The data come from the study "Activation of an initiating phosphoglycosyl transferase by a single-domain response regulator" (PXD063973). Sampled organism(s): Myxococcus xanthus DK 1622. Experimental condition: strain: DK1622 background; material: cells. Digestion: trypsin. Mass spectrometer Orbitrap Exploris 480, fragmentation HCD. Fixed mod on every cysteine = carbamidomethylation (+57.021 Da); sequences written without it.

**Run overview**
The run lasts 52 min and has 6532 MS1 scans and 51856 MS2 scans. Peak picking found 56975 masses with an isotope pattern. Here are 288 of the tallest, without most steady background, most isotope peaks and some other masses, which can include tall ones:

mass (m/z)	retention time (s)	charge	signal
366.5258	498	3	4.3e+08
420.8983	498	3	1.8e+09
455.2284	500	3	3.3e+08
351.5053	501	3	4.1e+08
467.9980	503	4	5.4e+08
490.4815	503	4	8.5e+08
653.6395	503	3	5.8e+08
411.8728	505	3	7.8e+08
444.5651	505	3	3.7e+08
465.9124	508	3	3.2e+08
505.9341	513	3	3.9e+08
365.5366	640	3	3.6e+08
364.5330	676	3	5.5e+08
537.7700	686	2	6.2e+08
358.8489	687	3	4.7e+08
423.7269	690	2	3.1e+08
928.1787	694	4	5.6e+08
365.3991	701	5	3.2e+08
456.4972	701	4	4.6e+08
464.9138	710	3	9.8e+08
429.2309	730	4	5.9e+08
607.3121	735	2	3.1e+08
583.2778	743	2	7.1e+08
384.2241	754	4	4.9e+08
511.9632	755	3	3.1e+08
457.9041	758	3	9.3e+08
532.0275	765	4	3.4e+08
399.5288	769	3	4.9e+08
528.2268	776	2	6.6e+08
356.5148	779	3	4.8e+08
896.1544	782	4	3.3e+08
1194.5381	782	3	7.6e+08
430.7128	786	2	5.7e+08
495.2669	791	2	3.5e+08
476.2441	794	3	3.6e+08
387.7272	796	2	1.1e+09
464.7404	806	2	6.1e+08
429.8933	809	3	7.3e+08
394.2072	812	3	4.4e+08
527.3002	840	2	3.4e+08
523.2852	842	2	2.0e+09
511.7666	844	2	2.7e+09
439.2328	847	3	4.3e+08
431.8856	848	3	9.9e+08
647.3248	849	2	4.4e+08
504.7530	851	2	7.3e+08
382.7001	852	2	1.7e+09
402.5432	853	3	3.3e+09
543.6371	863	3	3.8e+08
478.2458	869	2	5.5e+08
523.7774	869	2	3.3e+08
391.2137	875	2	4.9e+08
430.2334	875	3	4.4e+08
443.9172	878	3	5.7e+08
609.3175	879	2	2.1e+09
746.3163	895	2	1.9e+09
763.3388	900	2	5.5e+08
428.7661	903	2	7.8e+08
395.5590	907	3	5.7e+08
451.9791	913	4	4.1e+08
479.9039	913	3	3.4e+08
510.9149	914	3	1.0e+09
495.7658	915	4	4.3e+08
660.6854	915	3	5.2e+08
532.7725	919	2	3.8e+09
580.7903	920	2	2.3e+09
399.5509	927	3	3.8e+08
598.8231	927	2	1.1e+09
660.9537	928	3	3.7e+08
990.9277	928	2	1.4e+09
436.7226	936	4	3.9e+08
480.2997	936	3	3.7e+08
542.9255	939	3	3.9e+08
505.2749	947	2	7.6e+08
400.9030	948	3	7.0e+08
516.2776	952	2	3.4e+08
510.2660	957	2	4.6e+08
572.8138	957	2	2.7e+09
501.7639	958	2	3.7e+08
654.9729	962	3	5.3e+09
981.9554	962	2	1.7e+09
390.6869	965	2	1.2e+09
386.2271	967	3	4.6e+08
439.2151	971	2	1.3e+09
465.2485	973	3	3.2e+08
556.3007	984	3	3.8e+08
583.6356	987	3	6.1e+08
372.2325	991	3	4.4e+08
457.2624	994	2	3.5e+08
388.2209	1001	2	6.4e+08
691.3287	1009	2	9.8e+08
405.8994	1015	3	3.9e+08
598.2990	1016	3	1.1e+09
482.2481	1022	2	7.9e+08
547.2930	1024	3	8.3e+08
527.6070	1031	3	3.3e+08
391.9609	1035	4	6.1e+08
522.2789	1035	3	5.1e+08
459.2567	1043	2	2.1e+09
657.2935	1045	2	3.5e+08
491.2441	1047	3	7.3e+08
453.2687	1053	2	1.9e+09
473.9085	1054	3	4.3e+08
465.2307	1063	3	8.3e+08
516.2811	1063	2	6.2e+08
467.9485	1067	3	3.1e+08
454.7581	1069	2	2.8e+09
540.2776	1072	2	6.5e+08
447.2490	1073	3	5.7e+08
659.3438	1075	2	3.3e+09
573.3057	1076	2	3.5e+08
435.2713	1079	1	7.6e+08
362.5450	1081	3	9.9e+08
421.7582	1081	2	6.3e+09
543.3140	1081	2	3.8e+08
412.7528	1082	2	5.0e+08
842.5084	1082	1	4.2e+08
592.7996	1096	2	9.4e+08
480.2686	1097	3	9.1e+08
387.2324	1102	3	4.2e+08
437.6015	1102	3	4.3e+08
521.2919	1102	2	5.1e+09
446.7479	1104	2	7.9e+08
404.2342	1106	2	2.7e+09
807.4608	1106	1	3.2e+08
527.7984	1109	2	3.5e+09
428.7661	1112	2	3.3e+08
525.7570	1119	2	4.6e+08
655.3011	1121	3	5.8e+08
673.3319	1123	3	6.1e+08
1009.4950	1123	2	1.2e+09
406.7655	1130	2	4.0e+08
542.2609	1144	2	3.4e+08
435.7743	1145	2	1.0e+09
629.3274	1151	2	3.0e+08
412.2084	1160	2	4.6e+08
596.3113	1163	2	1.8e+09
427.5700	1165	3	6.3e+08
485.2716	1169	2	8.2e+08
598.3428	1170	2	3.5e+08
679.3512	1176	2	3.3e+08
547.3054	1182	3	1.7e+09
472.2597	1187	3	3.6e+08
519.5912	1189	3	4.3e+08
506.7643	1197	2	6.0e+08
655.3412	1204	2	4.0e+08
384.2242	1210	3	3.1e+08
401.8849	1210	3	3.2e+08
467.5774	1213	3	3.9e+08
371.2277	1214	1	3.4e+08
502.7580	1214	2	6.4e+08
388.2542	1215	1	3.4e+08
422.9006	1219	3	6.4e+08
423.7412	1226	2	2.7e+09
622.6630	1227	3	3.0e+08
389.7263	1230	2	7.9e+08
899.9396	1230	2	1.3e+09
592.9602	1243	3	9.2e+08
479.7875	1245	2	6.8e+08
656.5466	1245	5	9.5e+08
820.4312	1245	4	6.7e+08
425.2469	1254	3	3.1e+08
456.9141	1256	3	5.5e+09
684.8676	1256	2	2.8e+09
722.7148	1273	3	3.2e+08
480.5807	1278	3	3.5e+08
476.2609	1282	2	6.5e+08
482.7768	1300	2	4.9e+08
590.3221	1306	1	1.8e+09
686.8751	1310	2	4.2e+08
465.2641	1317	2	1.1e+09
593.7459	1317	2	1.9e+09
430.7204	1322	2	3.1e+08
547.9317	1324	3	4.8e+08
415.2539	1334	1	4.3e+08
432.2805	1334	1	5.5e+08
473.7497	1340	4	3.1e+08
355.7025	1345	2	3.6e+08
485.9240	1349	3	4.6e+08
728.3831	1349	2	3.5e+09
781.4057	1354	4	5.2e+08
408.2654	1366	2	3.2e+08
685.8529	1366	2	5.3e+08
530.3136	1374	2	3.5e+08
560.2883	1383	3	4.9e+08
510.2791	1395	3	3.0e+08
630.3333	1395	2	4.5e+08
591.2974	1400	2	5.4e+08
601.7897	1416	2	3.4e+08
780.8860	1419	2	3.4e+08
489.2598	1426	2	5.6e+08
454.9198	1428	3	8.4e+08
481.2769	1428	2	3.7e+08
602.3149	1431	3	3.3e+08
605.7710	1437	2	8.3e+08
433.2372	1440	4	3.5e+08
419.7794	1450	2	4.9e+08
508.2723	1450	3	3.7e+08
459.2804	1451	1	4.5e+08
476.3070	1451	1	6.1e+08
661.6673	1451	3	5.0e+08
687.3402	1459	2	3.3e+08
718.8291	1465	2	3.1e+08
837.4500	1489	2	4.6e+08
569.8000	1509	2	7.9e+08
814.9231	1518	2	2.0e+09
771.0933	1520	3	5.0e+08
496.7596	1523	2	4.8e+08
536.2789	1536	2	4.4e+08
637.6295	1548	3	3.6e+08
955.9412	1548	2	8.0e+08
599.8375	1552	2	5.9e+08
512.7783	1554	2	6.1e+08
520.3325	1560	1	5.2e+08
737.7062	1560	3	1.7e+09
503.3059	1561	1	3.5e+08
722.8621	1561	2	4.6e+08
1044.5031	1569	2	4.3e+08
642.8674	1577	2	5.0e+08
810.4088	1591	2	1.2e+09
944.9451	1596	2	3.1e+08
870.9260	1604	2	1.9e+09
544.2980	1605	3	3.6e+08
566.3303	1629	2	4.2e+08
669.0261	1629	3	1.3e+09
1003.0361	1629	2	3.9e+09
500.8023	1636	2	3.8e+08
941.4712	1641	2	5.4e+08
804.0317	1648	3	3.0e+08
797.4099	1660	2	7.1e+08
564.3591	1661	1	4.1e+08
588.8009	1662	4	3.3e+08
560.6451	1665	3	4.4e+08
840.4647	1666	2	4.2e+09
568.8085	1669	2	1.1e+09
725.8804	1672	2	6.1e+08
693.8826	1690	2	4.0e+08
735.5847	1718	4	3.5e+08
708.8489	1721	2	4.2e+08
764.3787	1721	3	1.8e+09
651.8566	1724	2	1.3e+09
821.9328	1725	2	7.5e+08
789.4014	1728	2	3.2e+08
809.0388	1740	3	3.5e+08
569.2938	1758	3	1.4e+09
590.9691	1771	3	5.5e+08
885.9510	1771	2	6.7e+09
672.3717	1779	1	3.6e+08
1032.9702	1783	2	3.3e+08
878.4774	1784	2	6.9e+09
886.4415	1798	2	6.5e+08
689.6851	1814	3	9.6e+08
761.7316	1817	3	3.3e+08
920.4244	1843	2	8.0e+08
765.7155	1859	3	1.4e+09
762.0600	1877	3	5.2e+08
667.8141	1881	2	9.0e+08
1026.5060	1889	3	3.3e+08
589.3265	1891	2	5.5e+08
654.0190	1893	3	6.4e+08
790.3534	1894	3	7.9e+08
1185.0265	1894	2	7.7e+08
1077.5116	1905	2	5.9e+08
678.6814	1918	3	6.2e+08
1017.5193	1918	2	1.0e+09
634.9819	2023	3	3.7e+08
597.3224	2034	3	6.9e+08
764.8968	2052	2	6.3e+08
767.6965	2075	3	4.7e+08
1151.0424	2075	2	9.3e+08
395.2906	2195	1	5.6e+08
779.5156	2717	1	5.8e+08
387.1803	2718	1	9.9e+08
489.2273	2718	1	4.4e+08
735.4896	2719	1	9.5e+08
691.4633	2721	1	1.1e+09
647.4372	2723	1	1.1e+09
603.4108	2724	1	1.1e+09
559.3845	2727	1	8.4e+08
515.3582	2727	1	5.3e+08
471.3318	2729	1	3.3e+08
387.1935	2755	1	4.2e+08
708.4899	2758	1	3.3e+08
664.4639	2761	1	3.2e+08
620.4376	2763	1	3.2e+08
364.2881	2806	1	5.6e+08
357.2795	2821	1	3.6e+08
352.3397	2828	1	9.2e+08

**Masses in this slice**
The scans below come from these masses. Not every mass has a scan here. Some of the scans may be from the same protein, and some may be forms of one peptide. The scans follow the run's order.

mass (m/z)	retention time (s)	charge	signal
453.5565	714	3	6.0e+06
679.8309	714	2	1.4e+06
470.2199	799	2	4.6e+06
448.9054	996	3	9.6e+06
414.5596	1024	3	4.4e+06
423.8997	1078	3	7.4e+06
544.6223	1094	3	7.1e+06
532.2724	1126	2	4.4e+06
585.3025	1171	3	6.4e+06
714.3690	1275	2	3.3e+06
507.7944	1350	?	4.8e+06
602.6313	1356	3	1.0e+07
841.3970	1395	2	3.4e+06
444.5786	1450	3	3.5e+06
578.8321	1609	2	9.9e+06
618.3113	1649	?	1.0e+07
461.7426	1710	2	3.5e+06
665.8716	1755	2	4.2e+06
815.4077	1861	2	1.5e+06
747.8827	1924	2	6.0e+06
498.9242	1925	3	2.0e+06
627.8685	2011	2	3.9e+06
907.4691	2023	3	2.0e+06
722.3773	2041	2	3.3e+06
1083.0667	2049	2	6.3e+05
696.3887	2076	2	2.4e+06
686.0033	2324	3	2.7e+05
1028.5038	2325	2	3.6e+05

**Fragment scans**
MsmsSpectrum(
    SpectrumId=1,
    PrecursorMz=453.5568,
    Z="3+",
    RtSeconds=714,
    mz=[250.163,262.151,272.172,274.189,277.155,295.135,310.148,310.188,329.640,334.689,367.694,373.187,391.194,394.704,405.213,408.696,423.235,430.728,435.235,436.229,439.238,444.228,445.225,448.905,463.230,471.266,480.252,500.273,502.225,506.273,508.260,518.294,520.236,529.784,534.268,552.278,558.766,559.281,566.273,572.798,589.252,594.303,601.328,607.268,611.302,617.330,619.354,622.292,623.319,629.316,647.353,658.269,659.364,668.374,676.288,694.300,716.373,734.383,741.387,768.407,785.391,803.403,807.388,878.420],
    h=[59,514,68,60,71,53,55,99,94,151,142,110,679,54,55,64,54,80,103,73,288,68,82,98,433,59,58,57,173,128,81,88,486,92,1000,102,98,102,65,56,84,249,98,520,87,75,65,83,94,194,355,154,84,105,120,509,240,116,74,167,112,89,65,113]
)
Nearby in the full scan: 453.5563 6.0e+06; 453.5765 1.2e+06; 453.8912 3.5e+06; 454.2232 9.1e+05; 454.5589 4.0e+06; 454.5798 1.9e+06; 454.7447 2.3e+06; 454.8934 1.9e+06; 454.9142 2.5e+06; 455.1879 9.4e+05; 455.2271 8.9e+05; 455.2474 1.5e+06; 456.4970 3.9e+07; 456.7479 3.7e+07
Top candidate: ELTHALSSEESR
P(correct): 99%
Labelled peaks: 262.151 y2, 295.135 y5-H2O++, 310.148 int(THA), 367.694 b7-H2O++, 373.187 y3-H2O, 391.194 y3, 423.235 int(LTHA), 463.230 b4-H2O, 502.225 y4-H2O, 520.236 y4, 534.268 b5-H2O, 552.278 b5, 558.766 y10++, 589.252 y5-H2O, 607.268 y5, 647.353 b6-H2O, 676.288 y6-H2O, 694.300 y6, 734.383 b7-H2O, 807.388 y7, 878.420 y8

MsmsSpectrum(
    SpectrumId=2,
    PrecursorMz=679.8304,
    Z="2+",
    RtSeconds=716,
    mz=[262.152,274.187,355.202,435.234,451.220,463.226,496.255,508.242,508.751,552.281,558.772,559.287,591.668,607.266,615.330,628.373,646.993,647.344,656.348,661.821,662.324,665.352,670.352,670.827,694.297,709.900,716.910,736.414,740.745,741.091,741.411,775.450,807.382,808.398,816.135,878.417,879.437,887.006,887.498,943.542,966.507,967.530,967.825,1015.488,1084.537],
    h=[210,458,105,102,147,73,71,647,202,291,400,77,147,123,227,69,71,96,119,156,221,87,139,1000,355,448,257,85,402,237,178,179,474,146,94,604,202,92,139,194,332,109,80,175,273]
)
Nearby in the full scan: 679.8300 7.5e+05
The same neutral mass as scan 1, at another charge and at about the same time. Recurring here: scan 1's b5, y2, y5, y6, y7, y8 and y10++.
Top candidate: ELTHALSSEESR
P(correct): 99%
Labelled peaks: 262.152 y2, 463.226 b4-H2O, 508.242 y9++, 552.281 b5, 558.772 y10++, 607.266 y5, 647.344 b6-H2O, 665.352 b6, 670.827 parent-H2O++, 694.297 y6, 807.382 y7, 878.417 y8, 1015.488 y9

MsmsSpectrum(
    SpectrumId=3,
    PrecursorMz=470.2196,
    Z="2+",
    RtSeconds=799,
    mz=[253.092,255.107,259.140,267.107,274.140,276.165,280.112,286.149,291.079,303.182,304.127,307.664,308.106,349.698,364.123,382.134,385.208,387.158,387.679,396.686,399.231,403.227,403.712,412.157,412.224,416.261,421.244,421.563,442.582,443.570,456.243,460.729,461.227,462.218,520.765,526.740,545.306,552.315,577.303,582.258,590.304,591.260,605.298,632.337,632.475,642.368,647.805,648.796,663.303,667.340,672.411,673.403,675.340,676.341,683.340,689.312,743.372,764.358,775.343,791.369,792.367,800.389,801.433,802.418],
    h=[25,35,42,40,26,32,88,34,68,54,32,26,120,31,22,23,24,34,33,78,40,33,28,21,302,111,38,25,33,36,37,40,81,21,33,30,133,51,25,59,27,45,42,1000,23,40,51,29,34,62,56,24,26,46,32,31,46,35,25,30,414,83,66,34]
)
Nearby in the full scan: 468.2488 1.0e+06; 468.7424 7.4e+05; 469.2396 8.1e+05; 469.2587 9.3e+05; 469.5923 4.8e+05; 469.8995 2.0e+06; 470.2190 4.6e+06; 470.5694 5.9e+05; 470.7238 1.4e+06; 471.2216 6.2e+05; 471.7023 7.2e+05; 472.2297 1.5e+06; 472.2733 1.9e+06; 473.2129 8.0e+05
Top candidate: FCSELQR
P(correct): 99%
Labelled peaks: 280.112 a2, 286.149 y2-NH3, 303.182 y2, 307.664 y5-H2O++, 308.106 b2, 387.679 y6-H2O++, 396.686 y6++, 399.231 y3-NH3, 416.261 y3, 545.306 y4, 632.337 y5, 775.343 y6-NH3, 792.367 y6

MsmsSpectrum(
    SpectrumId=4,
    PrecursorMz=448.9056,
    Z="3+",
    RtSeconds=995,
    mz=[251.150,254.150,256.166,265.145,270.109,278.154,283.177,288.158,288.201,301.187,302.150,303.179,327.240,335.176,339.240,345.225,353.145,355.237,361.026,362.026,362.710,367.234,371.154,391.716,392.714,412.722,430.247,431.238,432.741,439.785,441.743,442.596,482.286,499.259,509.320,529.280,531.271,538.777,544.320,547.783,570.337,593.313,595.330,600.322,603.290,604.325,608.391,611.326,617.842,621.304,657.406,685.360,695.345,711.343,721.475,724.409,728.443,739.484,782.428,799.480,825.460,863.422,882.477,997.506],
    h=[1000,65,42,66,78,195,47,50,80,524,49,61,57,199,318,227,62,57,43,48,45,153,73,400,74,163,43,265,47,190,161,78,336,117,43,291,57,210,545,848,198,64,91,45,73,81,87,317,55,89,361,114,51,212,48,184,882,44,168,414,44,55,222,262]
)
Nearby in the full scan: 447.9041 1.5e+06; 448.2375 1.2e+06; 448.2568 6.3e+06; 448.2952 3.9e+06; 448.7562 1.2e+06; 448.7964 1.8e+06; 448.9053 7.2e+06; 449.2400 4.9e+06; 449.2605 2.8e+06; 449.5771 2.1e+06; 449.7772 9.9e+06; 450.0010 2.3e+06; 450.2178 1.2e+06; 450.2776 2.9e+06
Top candidate: HLPDGTLEHLGR
P(correct): 99%
Labelled peaks: 251.150 b2, 270.109 int(PDG), 302.150 b6-H2O++, 345.225 y3, 362.710 y6++, 371.154 int(PDGT), 432.741 y8-H2O++, 441.743 y8++, 482.286 y4, 499.259 y9++, 538.777 y10-H2O++, 547.783 y10++, 593.313 y5-H2O, 603.290 b6-H2O, 604.325 y11++, 611.326 y5, 621.304 b6, 724.409 y6, 825.460 y7, 863.422 b8, 882.477 y8, 997.506 y9
Probable second peptide in the scan: VAALLQQR/2 at m/z 449.78, with 303.179 y2, 431.238 y3, 544.320 y4, 657.406 y5, 728.443 y6, 799.480 y7

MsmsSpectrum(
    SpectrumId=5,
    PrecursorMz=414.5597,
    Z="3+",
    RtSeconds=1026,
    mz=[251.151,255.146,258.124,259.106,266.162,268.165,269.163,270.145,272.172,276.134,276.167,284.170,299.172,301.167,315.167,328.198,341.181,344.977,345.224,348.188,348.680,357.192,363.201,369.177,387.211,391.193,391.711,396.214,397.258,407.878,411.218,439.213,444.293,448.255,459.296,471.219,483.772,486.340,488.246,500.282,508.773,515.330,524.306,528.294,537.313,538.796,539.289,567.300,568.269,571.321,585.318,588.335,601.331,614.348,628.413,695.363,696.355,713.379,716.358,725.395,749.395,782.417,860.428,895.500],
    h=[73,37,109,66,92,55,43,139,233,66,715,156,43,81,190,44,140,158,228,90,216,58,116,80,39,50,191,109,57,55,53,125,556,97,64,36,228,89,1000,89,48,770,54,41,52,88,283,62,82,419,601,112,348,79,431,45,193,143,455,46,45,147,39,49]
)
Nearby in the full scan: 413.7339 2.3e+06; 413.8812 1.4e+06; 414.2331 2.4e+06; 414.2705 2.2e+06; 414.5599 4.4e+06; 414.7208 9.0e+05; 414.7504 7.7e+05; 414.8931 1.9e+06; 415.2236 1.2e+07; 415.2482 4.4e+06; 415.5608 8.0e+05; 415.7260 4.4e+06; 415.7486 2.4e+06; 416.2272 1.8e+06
Top candidate: FQALGHELQAK
P(correct): 99%
Labelled peaks: 258.124 b2-H2O, 259.106 b2-NH3, 276.134 b2, 299.172 y8+++, 328.198 y3-H2O, 363.201 y6++, 391.711 y7++, 448.255 y8++, 459.296 y4, 483.772 y9++, 538.796 y10-H2O++, 539.289 y10-NH3++, 588.335 y5, 725.395 y6, 782.417 y7, 895.500 y8
Probable second peptide in the scan: IDIPDTR/2 at m/z 415.22, with 276.167 y2, 391.193 y3, 488.246 y4, 601.331 y5, 716.358 y6

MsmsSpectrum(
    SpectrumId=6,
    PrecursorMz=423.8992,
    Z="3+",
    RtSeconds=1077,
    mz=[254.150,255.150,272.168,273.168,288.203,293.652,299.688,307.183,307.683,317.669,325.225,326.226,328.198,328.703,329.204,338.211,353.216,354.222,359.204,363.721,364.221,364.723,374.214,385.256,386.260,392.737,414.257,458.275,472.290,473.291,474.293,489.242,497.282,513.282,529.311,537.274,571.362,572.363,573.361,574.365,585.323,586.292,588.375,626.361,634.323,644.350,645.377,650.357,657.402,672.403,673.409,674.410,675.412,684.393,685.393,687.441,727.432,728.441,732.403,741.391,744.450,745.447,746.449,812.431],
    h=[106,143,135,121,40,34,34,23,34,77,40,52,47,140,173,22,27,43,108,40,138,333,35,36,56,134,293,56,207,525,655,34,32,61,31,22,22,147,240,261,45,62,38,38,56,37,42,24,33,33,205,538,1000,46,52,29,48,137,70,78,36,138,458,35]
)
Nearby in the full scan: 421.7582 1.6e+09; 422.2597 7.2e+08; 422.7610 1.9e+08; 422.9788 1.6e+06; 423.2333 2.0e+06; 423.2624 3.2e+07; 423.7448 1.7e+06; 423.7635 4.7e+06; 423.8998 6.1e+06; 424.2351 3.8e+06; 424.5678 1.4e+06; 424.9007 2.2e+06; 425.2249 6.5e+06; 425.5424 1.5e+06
Top candidate: ARLDGLDAVSPR
P(correct): 90%
Labelled peaks: 255.150 y2-NH3, 272.168 y2, 359.204 y3, 458.275 y4, 513.282 b5, 529.311 y5, 626.361 b6, 741.391 b7, 812.431 b8

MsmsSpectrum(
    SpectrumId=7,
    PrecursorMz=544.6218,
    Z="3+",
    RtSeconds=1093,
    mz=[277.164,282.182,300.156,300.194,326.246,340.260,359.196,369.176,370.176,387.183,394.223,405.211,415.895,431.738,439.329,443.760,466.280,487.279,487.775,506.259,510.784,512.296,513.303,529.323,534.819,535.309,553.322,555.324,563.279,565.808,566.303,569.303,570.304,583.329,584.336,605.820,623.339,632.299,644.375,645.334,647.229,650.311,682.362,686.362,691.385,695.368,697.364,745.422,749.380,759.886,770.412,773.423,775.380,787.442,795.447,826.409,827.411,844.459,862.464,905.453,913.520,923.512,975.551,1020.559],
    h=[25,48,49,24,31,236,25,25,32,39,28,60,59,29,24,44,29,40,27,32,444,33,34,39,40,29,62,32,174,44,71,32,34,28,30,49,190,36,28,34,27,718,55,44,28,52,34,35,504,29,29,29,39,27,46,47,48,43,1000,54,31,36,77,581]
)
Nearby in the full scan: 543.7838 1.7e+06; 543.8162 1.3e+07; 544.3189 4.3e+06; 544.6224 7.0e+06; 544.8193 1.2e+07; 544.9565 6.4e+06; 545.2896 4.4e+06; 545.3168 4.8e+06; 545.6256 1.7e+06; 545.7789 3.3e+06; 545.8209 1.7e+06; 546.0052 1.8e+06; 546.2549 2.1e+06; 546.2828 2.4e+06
Top candidate: LEGSPQPGALEHAVAR
P(correct): 99%
Labelled peaks: 277.164 y5++, 300.156 b3, 369.176 b4-H2O, 387.183 b4, 510.784 y10++, 553.322 y5, 565.808 y11-H2O++, 566.303 y11-NH3++, 623.339 y12++, 682.362 y6, 686.362 y14-H2O++, 695.368 y14++, 759.886 y15++, 795.447 y7, 923.512 y9, 1020.559 y10
Probable second peptide in the scan: IILVSGTGGSGK/2 at m/z 544.82, with 340.260 b3, 405.211 y5, 439.329 b4, 506.259 y6, 563.279 y7, 650.311 y8, 749.380 y9, 862.464 y10, 975.551 y11

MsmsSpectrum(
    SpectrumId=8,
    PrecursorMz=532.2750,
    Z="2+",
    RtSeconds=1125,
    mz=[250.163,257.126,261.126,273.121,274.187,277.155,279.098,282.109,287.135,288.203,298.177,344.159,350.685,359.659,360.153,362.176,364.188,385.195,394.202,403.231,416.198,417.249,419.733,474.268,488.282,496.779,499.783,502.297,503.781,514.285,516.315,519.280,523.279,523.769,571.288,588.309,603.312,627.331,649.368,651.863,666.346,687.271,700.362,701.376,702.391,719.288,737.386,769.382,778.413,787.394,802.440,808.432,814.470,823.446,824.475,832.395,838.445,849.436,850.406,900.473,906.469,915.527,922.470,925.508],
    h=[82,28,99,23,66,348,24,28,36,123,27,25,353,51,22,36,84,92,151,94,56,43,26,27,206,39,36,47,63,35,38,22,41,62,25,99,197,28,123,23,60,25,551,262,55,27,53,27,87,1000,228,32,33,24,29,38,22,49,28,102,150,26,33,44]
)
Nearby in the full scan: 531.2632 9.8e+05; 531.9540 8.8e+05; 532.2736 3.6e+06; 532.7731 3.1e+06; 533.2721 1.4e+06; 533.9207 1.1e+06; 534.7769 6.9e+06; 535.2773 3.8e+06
Top candidate: YLSPDAELR
P(correct): 99%
Labelled peaks: 277.155 b2, 288.203 y2, 298.177 int(LSP), 350.685 y6++, 364.188 b3, 385.195 y7-H2O++, 394.202 y7++, 417.249 y3, 488.282 y4, 523.769 parent-NH3++, 603.312 y5, 700.362 y6, 769.382 y7-H2O, 787.394 y7, 900.473 y8

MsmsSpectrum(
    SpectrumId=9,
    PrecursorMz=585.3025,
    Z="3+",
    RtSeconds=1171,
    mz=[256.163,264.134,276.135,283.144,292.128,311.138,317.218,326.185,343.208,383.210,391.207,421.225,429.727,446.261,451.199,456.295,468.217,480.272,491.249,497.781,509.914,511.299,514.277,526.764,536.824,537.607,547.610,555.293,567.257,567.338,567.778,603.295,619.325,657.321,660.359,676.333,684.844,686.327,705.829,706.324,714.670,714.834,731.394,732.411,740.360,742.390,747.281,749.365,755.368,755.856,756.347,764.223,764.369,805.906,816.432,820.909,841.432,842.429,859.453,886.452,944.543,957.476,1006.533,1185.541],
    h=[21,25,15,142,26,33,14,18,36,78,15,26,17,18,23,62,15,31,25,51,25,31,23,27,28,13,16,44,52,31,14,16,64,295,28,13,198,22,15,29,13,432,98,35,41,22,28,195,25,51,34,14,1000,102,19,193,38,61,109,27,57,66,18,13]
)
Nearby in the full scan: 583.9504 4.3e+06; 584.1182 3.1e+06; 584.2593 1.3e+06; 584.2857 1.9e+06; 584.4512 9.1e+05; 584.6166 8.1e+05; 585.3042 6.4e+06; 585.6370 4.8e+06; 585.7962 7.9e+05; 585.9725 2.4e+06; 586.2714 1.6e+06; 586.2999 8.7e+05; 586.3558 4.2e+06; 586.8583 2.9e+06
Top candidate: LLVDFNATDREHPAR
P(correct): 99%
Labelled peaks: 326.185 y3-NH3, 343.208 y3, 383.210 y6++, 480.272 y4, 491.249 y8++, 509.914 y13+++, 526.764 y9++, 547.610 y14+++, 657.321 y11++, 705.829 y12-H2O++, 706.324 y12-NH3++, 714.834 y12++, 755.368 y13-H2O++, 755.856 y13-NH3++, 764.369 y13++, 820.909 y14++
Probable second peptide in the scan: YFQADVEAVK/2 at m/z 585.30, with 311.138 b2, 317.218 y3, 446.261 y4, 660.359 y6, 731.394 y7, 859.453 y8

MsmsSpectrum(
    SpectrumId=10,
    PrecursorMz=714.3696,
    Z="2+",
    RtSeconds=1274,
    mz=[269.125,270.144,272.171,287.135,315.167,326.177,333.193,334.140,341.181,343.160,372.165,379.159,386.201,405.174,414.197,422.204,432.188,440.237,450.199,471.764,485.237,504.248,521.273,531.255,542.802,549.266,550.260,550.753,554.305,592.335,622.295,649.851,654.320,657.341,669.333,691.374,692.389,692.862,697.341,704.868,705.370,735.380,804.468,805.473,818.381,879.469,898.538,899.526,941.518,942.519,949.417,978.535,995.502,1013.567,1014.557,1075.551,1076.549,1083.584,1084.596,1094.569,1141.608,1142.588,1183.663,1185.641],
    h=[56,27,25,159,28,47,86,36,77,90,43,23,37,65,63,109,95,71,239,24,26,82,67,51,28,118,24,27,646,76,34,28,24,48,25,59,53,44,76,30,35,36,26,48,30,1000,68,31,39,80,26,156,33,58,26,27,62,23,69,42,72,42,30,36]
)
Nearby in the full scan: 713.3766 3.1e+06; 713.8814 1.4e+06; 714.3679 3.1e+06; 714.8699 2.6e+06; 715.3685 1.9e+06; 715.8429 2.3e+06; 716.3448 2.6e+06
Top candidate: SGAAYVPLDPGQPR
P(correct): 90%
Labelled peaks: 269.125 b4-H2O, 272.171 y2, 287.135 b4, 422.204 a5, 432.188 b5-H2O, 440.237 y8++, 450.199 b5, 521.273 a6, 531.255 b6-H2O, 549.266 b6, 554.305 y5, 669.333 y6, 879.469 y8, 978.535 y9, 1141.608 y10

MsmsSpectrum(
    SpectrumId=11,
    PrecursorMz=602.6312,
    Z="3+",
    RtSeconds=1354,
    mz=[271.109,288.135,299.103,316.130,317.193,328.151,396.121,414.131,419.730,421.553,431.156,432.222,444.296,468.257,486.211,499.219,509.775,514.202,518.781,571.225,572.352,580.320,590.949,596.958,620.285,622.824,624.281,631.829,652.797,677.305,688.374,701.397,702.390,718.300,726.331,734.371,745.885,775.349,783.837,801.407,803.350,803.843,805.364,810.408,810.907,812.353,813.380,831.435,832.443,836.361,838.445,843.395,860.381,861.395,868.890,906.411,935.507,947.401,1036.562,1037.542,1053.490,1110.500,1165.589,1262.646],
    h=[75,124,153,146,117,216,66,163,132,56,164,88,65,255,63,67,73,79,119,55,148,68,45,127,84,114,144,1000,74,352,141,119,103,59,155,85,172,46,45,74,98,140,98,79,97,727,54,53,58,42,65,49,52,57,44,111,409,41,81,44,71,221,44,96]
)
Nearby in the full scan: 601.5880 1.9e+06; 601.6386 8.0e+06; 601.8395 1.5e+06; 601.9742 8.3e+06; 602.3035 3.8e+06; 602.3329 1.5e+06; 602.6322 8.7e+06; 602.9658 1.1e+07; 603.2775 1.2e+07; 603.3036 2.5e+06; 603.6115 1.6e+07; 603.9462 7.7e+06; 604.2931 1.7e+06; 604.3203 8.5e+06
Top candidate: WEDLPETPHEGAGVLR
P(correct): 99%
Labelled peaks: 288.135 a2, 316.130 b2, 328.151 int(PET), 419.730 y8++, 431.156 b3, 444.296 y4, 468.257 y9++, 509.775 y10-H2O++, 518.781 y10++, 572.352 y6, 596.958 parent-NH3+++, 622.824 y12-H2O++, 631.829 y12++, 688.374 y13++, 701.397 y7, 745.885 y14++, 801.407 y15-H2O++, 810.408 y15++, 810.907 y15++ M+1, 838.445 y8, 935.507 y9, 1036.562 y10, 1165.589 y11, 1262.646 y12
Probable second peptide in the scan: ALGDFGHGFTQGGMDAAR/3 at m/z 603.28, with 317.193 y3, 432.222 y4, 620.285 y6, 677.305 y7, 805.364 y8, 906.411 y9, 1110.500 y11

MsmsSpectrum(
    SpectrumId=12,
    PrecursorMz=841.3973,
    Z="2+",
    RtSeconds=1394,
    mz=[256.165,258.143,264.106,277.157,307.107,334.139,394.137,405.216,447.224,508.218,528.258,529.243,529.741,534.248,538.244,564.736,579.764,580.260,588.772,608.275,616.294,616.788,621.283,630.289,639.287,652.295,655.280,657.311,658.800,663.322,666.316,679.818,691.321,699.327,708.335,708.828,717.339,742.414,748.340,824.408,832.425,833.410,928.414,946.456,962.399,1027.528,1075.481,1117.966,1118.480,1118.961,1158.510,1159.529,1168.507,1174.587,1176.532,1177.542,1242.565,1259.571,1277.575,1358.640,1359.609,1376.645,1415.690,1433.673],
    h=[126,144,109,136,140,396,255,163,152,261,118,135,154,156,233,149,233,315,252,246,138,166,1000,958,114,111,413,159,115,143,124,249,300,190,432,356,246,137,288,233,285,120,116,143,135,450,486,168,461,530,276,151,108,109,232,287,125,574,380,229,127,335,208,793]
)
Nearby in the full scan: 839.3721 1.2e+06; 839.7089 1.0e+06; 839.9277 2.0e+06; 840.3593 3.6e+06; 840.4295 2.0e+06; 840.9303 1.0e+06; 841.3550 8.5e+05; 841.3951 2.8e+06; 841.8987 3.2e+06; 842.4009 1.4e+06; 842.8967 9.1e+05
Top candidate: IYNHYGPTETTVGVM
P(correct): 99%
Labelled peaks: 256.165 int(VGV), 258.143 int(TVG), 277.157 b2, 405.216 y4, 528.258 b4, 529.243 b9-H2O++, 529.741 b9-NH3++, 538.244 b9++, 579.764 b10-H2O++, 580.260 b10-NH3++, 588.772 b10++, 630.289 b11-H2O++, 639.287 b11++, 663.322 a5, 679.818 b12-H2O++, 691.321 b5, 708.335 b13-H2O++, 708.828 b13-NH3++, 717.339 b13++, 748.340 b6, 928.414 b8-H2O, 946.456 b8, 1075.481 b9, 1158.510 b10-H2O, 1176.532 b10, 1177.542 b10 M+1, 1259.571 b11-H2O, 1277.575 b11, 1358.640 b12-H2O, 1359.609 b12-NH3, 1376.645 b12, 1433.673 b13

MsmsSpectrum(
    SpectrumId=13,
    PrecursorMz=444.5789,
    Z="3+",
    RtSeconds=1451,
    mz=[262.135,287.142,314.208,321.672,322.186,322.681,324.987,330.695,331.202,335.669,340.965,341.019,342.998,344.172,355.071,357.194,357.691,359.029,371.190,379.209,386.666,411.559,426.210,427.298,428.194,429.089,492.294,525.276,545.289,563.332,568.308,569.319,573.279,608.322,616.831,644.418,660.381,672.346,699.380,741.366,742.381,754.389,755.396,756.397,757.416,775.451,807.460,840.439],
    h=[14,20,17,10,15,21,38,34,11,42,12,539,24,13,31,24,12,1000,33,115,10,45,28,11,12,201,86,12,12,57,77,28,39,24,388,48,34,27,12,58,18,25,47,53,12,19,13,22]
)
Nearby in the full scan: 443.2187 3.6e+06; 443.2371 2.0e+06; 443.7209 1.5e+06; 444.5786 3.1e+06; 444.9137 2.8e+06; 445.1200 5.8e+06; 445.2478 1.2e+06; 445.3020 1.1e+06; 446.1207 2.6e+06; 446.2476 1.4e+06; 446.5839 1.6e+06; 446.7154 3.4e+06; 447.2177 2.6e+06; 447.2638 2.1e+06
Top candidate: VPGRDFPAIGFR
P(correct): 99%
Labelled peaks: 322.186 y2, 330.695 y6++, 379.209 y3, 411.559 y11+++, 426.210 int(PGRD), 492.294 y4, 525.276 b5, 563.332 y5, 568.308 y10++, 573.279 int(PGRDF), 608.322 y11-NH3++, 616.831 y11++, 660.381 y6, 672.346 b6, 807.460 y7, 840.439 b8

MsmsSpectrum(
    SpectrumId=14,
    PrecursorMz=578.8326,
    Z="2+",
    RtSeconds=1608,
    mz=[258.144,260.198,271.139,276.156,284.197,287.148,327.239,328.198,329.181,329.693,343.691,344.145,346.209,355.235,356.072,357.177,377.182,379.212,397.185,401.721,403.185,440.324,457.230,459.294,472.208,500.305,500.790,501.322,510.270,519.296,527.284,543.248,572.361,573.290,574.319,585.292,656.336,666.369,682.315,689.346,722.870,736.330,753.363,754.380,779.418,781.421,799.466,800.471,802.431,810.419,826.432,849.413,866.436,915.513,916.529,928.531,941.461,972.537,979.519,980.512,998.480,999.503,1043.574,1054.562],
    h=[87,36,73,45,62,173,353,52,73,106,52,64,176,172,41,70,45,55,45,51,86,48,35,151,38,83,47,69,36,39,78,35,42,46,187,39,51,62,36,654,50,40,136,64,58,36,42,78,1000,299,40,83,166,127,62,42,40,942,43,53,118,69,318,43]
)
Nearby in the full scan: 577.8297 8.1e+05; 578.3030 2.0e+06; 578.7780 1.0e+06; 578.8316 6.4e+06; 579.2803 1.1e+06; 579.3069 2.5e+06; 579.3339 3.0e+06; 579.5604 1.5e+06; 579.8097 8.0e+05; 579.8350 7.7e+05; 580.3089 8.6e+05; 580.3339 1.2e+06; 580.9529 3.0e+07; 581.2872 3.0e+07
Top candidate: LAGLLDDIQAK
P(correct): 99%
Labelled peaks: 284.197 int(GLL), 327.239 a4, 328.198 y3-H2O, 329.181 y3-NH3, 344.145 int(LDD), 346.209 y3, 355.235 b4, 357.177 int(DIQ), 401.721 y7++, 457.230 int(LLDD), 459.294 y4, 574.319 y5, 689.346 y6, 802.431 y7, 915.513 y8, 972.537 y9, 1043.574 y10

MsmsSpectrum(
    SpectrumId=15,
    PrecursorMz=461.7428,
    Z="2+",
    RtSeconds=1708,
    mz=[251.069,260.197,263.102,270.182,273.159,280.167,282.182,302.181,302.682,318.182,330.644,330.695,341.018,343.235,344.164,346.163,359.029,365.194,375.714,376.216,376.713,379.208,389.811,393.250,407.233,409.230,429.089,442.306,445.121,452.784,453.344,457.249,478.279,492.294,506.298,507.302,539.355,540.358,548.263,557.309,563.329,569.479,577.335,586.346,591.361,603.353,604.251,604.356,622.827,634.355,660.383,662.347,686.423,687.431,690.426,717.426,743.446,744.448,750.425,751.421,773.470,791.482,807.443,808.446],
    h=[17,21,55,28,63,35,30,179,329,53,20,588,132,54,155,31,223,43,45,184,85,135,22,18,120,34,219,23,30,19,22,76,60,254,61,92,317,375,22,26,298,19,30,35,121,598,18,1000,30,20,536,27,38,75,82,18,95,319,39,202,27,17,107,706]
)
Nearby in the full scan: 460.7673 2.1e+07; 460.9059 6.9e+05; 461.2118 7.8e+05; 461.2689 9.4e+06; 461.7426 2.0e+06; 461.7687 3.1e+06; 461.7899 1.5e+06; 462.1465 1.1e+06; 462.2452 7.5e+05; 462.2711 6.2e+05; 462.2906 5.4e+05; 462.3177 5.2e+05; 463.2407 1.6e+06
Compared with scan 13, the neutral mass is about 409.24 Da lighter. The peaks in common include that scan's y3, y4, y5, y6, y6++ and y7. Shifted by that mass: scan 13's b6 to 263.102 (b2 here).
Top candidate: DFPAIGFR
P(correct): 99%
Labelled peaks: 263.102 b2, 282.182 int(PAI), 318.182 int(IGF), 330.695 y6++, 379.208 y3, 492.294 y4, 563.329 y5, 660.383 y6, 807.443 y7

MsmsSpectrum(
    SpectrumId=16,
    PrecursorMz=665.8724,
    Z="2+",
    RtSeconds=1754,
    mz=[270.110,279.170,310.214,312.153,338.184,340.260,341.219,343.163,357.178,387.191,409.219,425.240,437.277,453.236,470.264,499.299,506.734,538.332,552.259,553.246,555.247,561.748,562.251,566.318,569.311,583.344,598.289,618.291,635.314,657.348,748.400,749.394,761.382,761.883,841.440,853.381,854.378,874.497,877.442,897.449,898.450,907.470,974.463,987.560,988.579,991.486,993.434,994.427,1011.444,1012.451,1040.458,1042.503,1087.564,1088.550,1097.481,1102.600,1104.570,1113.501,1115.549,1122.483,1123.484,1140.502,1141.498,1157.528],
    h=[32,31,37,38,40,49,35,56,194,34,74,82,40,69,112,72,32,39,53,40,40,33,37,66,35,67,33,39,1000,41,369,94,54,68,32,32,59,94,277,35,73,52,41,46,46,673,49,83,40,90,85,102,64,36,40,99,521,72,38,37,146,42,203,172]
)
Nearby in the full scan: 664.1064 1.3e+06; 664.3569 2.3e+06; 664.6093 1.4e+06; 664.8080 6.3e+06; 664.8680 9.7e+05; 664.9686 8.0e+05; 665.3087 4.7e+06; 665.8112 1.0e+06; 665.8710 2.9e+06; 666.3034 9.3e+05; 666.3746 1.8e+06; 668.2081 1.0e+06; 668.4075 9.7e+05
Top candidate: LLLNELPEAYR
P(correct): 99%
Labelled peaks: 338.184 y2, 340.260 b3, 341.219 int(LLN), 357.178 int(LNE), 409.219 y3, 437.277 b4-NH3, 470.264 int(LLNE), 566.318 b5-NH3, 583.344 b5, 618.291 y5-NH3, 635.314 y5, 748.400 y6, 877.442 y7, 974.463 y8-NH3, 991.486 y8, 1104.570 y9

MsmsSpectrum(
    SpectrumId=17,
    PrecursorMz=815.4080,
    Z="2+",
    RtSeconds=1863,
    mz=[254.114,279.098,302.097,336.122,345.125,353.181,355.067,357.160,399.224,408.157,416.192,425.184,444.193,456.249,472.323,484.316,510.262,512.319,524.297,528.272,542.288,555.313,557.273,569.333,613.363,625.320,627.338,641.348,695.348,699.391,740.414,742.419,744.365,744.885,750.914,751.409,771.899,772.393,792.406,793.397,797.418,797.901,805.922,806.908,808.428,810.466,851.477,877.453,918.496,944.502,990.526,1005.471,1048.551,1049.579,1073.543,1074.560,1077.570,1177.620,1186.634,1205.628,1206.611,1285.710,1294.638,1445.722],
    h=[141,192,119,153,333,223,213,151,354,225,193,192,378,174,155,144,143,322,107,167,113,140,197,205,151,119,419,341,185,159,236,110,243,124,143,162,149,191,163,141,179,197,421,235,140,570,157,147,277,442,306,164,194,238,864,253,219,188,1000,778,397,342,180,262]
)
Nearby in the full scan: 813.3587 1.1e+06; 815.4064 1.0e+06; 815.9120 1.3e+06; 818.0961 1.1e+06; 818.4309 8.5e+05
Top candidate: SPCVLEEDDLAILR
P(correct): 99%
Labelled peaks: 345.125 b3, 357.160 int(PCV), 399.224 y7-H2O++, 444.193 b4, 472.323 y4, 528.272 y9-H2O++, 557.273 b5, 771.899 y13++, 806.908 parent-NH3++, 944.502 y8, 1073.543 y9, 1186.634 y10, 1285.710 y11, 1445.722 y12

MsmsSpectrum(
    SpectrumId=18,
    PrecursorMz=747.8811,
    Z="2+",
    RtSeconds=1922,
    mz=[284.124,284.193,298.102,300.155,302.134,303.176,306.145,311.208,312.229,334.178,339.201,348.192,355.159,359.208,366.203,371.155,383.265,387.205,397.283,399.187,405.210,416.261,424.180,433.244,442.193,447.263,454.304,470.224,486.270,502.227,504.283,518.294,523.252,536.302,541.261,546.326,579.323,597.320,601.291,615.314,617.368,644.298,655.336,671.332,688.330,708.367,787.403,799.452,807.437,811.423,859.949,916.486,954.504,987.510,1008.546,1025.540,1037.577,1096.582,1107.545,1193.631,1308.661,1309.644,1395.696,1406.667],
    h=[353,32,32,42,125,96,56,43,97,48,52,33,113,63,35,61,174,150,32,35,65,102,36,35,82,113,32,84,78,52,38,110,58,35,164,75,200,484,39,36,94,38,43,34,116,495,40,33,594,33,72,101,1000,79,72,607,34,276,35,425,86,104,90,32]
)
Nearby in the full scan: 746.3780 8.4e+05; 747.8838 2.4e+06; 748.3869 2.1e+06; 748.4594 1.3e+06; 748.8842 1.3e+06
Top candidate: VSDPAAFVEYLQR
P(correct): 99%
Labelled peaks: 284.124 b3-H2O, 302.134 b3, 303.176 y2, 355.159 int(DPAA), 371.155 int(SDPA), 387.205 int(PAAF), 399.187 b4, 416.261 y3, 470.224 b5, 486.270 int(PAAFV), 523.252 b6-H2O, 541.261 b6, 579.323 y4, 597.320 y10++, 615.314 int(PAAFVE), 688.330 b7, 708.367 y5, 787.403 b8, 807.437 y6, 954.504 y7, 1025.540 y8, 1096.582 y9, 1193.631 y10, 1308.661 y11, 1395.696 y12

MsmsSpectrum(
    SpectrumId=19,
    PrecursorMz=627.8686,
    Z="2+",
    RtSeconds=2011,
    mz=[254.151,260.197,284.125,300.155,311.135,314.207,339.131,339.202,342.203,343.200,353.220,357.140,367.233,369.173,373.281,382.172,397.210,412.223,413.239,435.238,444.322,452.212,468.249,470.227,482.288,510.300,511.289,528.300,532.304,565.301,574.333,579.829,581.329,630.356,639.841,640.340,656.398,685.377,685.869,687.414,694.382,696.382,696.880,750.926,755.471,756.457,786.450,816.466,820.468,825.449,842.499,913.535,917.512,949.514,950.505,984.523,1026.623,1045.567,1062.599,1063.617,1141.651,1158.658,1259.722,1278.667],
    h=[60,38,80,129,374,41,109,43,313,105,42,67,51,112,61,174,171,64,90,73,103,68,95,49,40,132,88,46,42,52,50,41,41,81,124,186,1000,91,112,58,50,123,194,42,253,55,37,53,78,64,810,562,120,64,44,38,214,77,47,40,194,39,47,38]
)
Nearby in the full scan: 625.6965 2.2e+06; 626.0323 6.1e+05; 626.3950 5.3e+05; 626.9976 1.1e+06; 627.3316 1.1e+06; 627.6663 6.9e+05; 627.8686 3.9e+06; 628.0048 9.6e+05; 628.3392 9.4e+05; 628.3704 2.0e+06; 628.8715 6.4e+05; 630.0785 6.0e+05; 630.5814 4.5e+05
Top candidate: IDLASVPDALLK
P(correct): 99%
Labelled peaks: 260.197 y2, 284.125 int(PDA), 300.155 int(DLA), 314.207 a3, 342.203 b3, 373.281 y3, 397.210 int(PDAL), 413.239 b4, 444.322 y4, 581.329 b6-H2O, 656.398 y6, 755.471 y7, 842.499 y8, 913.535 y9, 1026.623 y10, 1141.651 y11
Probable second peptide in the scan: ETGSLLSELESGLKPYR/3 at m/z 627.00, with 435.238 y3, 820.468 y7, 949.514 y8, 1062.599 y9, 1278.667 y11

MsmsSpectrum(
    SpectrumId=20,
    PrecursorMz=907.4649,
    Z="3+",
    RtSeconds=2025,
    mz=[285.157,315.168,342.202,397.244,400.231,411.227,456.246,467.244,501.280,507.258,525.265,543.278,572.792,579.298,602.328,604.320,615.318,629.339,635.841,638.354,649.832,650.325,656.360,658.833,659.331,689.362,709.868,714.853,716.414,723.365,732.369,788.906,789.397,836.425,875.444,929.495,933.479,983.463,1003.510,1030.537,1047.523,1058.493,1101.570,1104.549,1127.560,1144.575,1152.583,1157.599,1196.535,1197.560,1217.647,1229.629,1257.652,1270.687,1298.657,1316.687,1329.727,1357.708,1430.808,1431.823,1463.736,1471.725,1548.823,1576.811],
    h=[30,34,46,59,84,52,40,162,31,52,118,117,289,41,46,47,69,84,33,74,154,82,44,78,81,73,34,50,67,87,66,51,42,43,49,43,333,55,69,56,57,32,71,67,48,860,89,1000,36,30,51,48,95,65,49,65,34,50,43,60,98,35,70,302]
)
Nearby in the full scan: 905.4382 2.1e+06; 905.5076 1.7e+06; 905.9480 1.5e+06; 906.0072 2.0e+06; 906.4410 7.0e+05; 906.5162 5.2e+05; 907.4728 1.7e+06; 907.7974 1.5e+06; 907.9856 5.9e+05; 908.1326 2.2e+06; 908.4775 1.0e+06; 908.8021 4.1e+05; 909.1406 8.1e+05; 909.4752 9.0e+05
Top candidate: GYLNRPDLTAQSFLPNPFSTTPGAR
P(correct): 99%
Labelled peaks: 400.231 y4, 456.246 b8-H2O++, 467.244 y9++, 501.280 y5, 507.258 b9-NH3++, 572.792 y11++, 602.328 y6, 604.320 b5, 615.318 b11++, 629.339 y12++, 649.832 b12-H2O++, 650.325 b12-NH3++, 658.833 b12++, 659.331 b12++ M+1, 689.362 y7, 723.365 b13-H2O++, 732.369 b13++, 788.906 b14++, 836.425 y8, 929.495 b8, 933.479 y9, 1030.537 b9, 1047.523 y10, 1101.570 b10, 1127.560 y11-NH3, 1144.575 y11, 1152.583 b21-NH3++, 1229.629 b11, 1257.652 y12, 1298.657 b12-H2O, 1463.736 b13, 1548.823 a14, 1576.811 b14
Probable second peptide in the scan: EVLNSIPGLEVVEMQR/2 at m/z 906.98, with 342.202 b3, 543.278 b5, 656.360 b6, 1157.599 y10, 1270.687 y11, 1357.708 y12

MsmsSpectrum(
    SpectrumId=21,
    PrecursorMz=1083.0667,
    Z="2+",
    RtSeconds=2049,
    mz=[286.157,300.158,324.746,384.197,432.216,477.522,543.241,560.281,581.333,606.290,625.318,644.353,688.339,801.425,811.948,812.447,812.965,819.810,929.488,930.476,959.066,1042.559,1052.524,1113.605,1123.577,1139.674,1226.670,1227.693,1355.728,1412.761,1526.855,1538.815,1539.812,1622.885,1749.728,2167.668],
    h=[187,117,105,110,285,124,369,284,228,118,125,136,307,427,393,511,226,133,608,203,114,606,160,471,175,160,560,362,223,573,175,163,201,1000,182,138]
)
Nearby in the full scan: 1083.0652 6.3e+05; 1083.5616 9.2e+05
Top candidate: LDADQPLGELALQLQQEQR
P(correct): 99%
Labelled peaks: 300.158 b3, 432.216 y3, 543.241 b5, 560.281 y4, 581.333 int(PLGELA), 688.339 y5, 801.425 y6, 811.948 y14++, 812.447 y14++ M+1, 929.488 y7, 1042.559 y8, 1052.524 b10, 1113.605 y9, 1123.577 b11, 1226.670 y10, 1355.728 y11, 1412.761 y12, 1622.885 y14

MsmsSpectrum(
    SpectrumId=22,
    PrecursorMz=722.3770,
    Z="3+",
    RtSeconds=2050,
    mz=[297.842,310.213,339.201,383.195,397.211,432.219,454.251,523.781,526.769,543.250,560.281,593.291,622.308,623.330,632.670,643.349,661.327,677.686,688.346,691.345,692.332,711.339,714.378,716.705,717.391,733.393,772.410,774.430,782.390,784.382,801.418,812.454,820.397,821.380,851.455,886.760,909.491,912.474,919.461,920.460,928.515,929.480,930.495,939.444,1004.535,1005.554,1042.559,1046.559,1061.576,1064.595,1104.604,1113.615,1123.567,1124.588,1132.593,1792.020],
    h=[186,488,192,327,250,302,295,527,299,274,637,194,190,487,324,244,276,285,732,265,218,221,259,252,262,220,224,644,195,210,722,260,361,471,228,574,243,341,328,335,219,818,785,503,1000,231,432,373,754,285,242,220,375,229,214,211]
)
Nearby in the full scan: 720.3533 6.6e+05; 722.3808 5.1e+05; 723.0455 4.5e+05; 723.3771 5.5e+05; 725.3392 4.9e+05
The same neutral mass as scan 21, at another charge and at about the same time. The peaks in common include scan 21's b11, y3, y4, y5, y6, y7, y8 and y9.
Top candidate: LDADQPLGELALQLQQEQR
P(correct): 99%
Labelled peaks: 339.201 int(QPL), 397.211 int(PLGE), 432.219 y3, 543.250 b5, 560.281 y4, 688.346 y5, 716.705 parent-NH3+++, 784.382 y6-NH3, 801.418 y6, 929.480 y7, 939.444 b9, 1042.559 y8, 1113.615 y9, 1123.567 b11

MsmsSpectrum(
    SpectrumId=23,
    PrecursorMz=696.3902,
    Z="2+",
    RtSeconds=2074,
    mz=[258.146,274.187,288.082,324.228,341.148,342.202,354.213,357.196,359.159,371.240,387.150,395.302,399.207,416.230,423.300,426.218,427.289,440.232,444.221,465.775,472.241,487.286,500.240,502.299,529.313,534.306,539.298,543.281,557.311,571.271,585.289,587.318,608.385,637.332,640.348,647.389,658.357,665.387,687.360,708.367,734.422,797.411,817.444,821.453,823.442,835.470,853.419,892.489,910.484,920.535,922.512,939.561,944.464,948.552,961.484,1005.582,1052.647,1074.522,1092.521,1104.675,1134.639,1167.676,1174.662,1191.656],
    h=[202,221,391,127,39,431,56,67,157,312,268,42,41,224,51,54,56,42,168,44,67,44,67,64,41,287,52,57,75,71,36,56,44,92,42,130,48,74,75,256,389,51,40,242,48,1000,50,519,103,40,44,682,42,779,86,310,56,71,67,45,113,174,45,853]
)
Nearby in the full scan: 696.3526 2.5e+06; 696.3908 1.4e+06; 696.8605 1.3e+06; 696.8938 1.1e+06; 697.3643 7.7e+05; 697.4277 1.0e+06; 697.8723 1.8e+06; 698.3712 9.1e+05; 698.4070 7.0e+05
Top candidate: TVGWLTSLYPVR
P(correct): 99%
Labelled peaks: 258.146 b3, 274.187 y2, 354.213 y3-NH3, 357.196 int(GWL), 371.240 y3, 416.230 a4, 426.218 b4-H2O, 444.221 b4, 465.775 y8-H2O++, 529.313 a5, 534.306 y4, 539.298 b5-H2O, 557.311 b5, 640.348 b6-H2O, 647.389 y5, 658.357 b6, 734.422 y6, 835.470 y7, 948.552 y8, 1134.639 y9, 1191.656 y10

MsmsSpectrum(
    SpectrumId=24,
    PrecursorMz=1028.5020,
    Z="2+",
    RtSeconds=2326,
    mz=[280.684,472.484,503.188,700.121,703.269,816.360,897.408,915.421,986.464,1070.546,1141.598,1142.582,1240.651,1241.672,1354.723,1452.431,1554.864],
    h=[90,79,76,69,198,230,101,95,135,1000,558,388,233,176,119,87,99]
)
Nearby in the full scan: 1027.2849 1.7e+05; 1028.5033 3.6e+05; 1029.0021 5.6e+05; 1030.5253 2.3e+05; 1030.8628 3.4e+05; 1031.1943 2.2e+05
Top candidate: N[+0.9840]GSGWEALVAPPGAPMPFTR
P(correct): 85%
Labelled peaks: 503.188 b5, 703.269 b7, 816.360 b8, 897.408 b9-H2O, 915.421 b9, 986.464 b10, 1070.546 y10, 1240.651 y12

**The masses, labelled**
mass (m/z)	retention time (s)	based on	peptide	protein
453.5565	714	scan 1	ELTHALSSEESR	Non-ribosomal peptide synthase (Q1D3K7)
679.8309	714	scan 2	ELTHALSSEESR	Non-ribosomal peptide synthase (Q1D3K7)
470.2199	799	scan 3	FCSELQR	Non-ribosomal peptide synthase (Q1D3K7)
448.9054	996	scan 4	HLPDGTLEHLGR	Non-ribosomal peptide synthase (Q1D3K7)
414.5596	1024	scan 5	FQALGHELQAK	Non-ribosomal peptide synthase (Q1D3K7)
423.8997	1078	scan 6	ARLDGLDAVSPR	Non-ribosomal peptide synthase (Q1D3K7)
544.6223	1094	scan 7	LEGSPQPGALEHAVAR	Non-ribosomal peptide synthase (Q1D3K7)
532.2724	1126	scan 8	YLSPDAELR	Non-ribosomal peptide synthase (Q1D3K7)
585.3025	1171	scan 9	LLVDFNATDREHPAR	Non-ribosomal peptide synthase (Q1D3K7)
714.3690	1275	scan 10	SGAAYVPLDPGQPR	Non-ribosomal peptide synthase (Q1D3K7)
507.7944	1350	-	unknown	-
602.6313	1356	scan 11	WEDLPETPHEGAGVLR	Non-ribosomal peptide synthase (Q1D3K7)
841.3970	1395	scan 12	IYNHYGPTETTVGVM	Non-ribosomal peptide synthase (Q1D3K7)
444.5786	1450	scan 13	VPGRDFPAIGFR	Non-ribosomal peptide synthase (Q1D3K7)
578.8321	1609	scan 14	LAGLLDDIQAK	Non-ribosomal peptide synthase (Q1D3K7)
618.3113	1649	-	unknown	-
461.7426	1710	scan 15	DFPAIGFR	Non-ribosomal peptide synthase (Q1D3K7)
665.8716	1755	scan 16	LLLNELPEAYR	Non-ribosomal peptide synthase (Q1D3K7)
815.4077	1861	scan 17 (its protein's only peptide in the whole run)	SPCVLEEDDLAILR	Protein arginine N-methyltransferase domain-containing protein (Q1D440) (rests on one peptide)
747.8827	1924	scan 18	VSDPAAFVEYLQR	Non-ribosomal peptide synthase (Q1D3K7)
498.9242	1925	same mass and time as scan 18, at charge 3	VSDPAAFVEYLQR	Non-ribosomal peptide synthase (Q1D3K7)
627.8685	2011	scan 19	IDLASVPDALLK	Non-ribosomal peptide synthase (Q1D3K7)
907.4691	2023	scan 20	GYLNRPDLTAQSFLPNPFSTTPGAR	Non-ribosomal peptide synthase (Q1D3K7)
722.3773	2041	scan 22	LDADQPLGELALQLQQEQR	Non-ribosomal peptide synthase (Q1D3K7)
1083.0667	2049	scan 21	LDADQPLGELALQLQQEQR	Non-ribosomal peptide synthase (Q1D3K7)
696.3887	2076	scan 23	TVGWLTSLYPVR	Non-ribosomal peptide synthase (Q1D3K7)
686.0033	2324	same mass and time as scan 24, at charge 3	N[+0.9840]GSGWEALVAPPGAPMPFTR	Non-ribosomal peptide synthase (Q1D3K7)
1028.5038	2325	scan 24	N[+0.9840]GSGWEALVAPPGAPMPFTR	Non-ribosomal peptide synthase (Q1D3K7)

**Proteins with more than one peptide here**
- Scans 1, 2, 3, 4, 5, 6, 7, 8, 9, 10, 11, 12, 13, 14, 15, 16, 18, 19, 20, 21, 22, 23 and 24: 21 peptides of Non-ribosomal peptide synthase (MXAN_4598, Q1D3K7). These scans cover residues 33-48, 149-155, 303-321, 340-367, 427-438, 443-457, 530-543, 546-556, 677-689, 744-758, 813-837, 847-858, 1114-1145, 1148-1158, 1275-1297, 1342-1353 and 1387-1395 of its 1515 residues.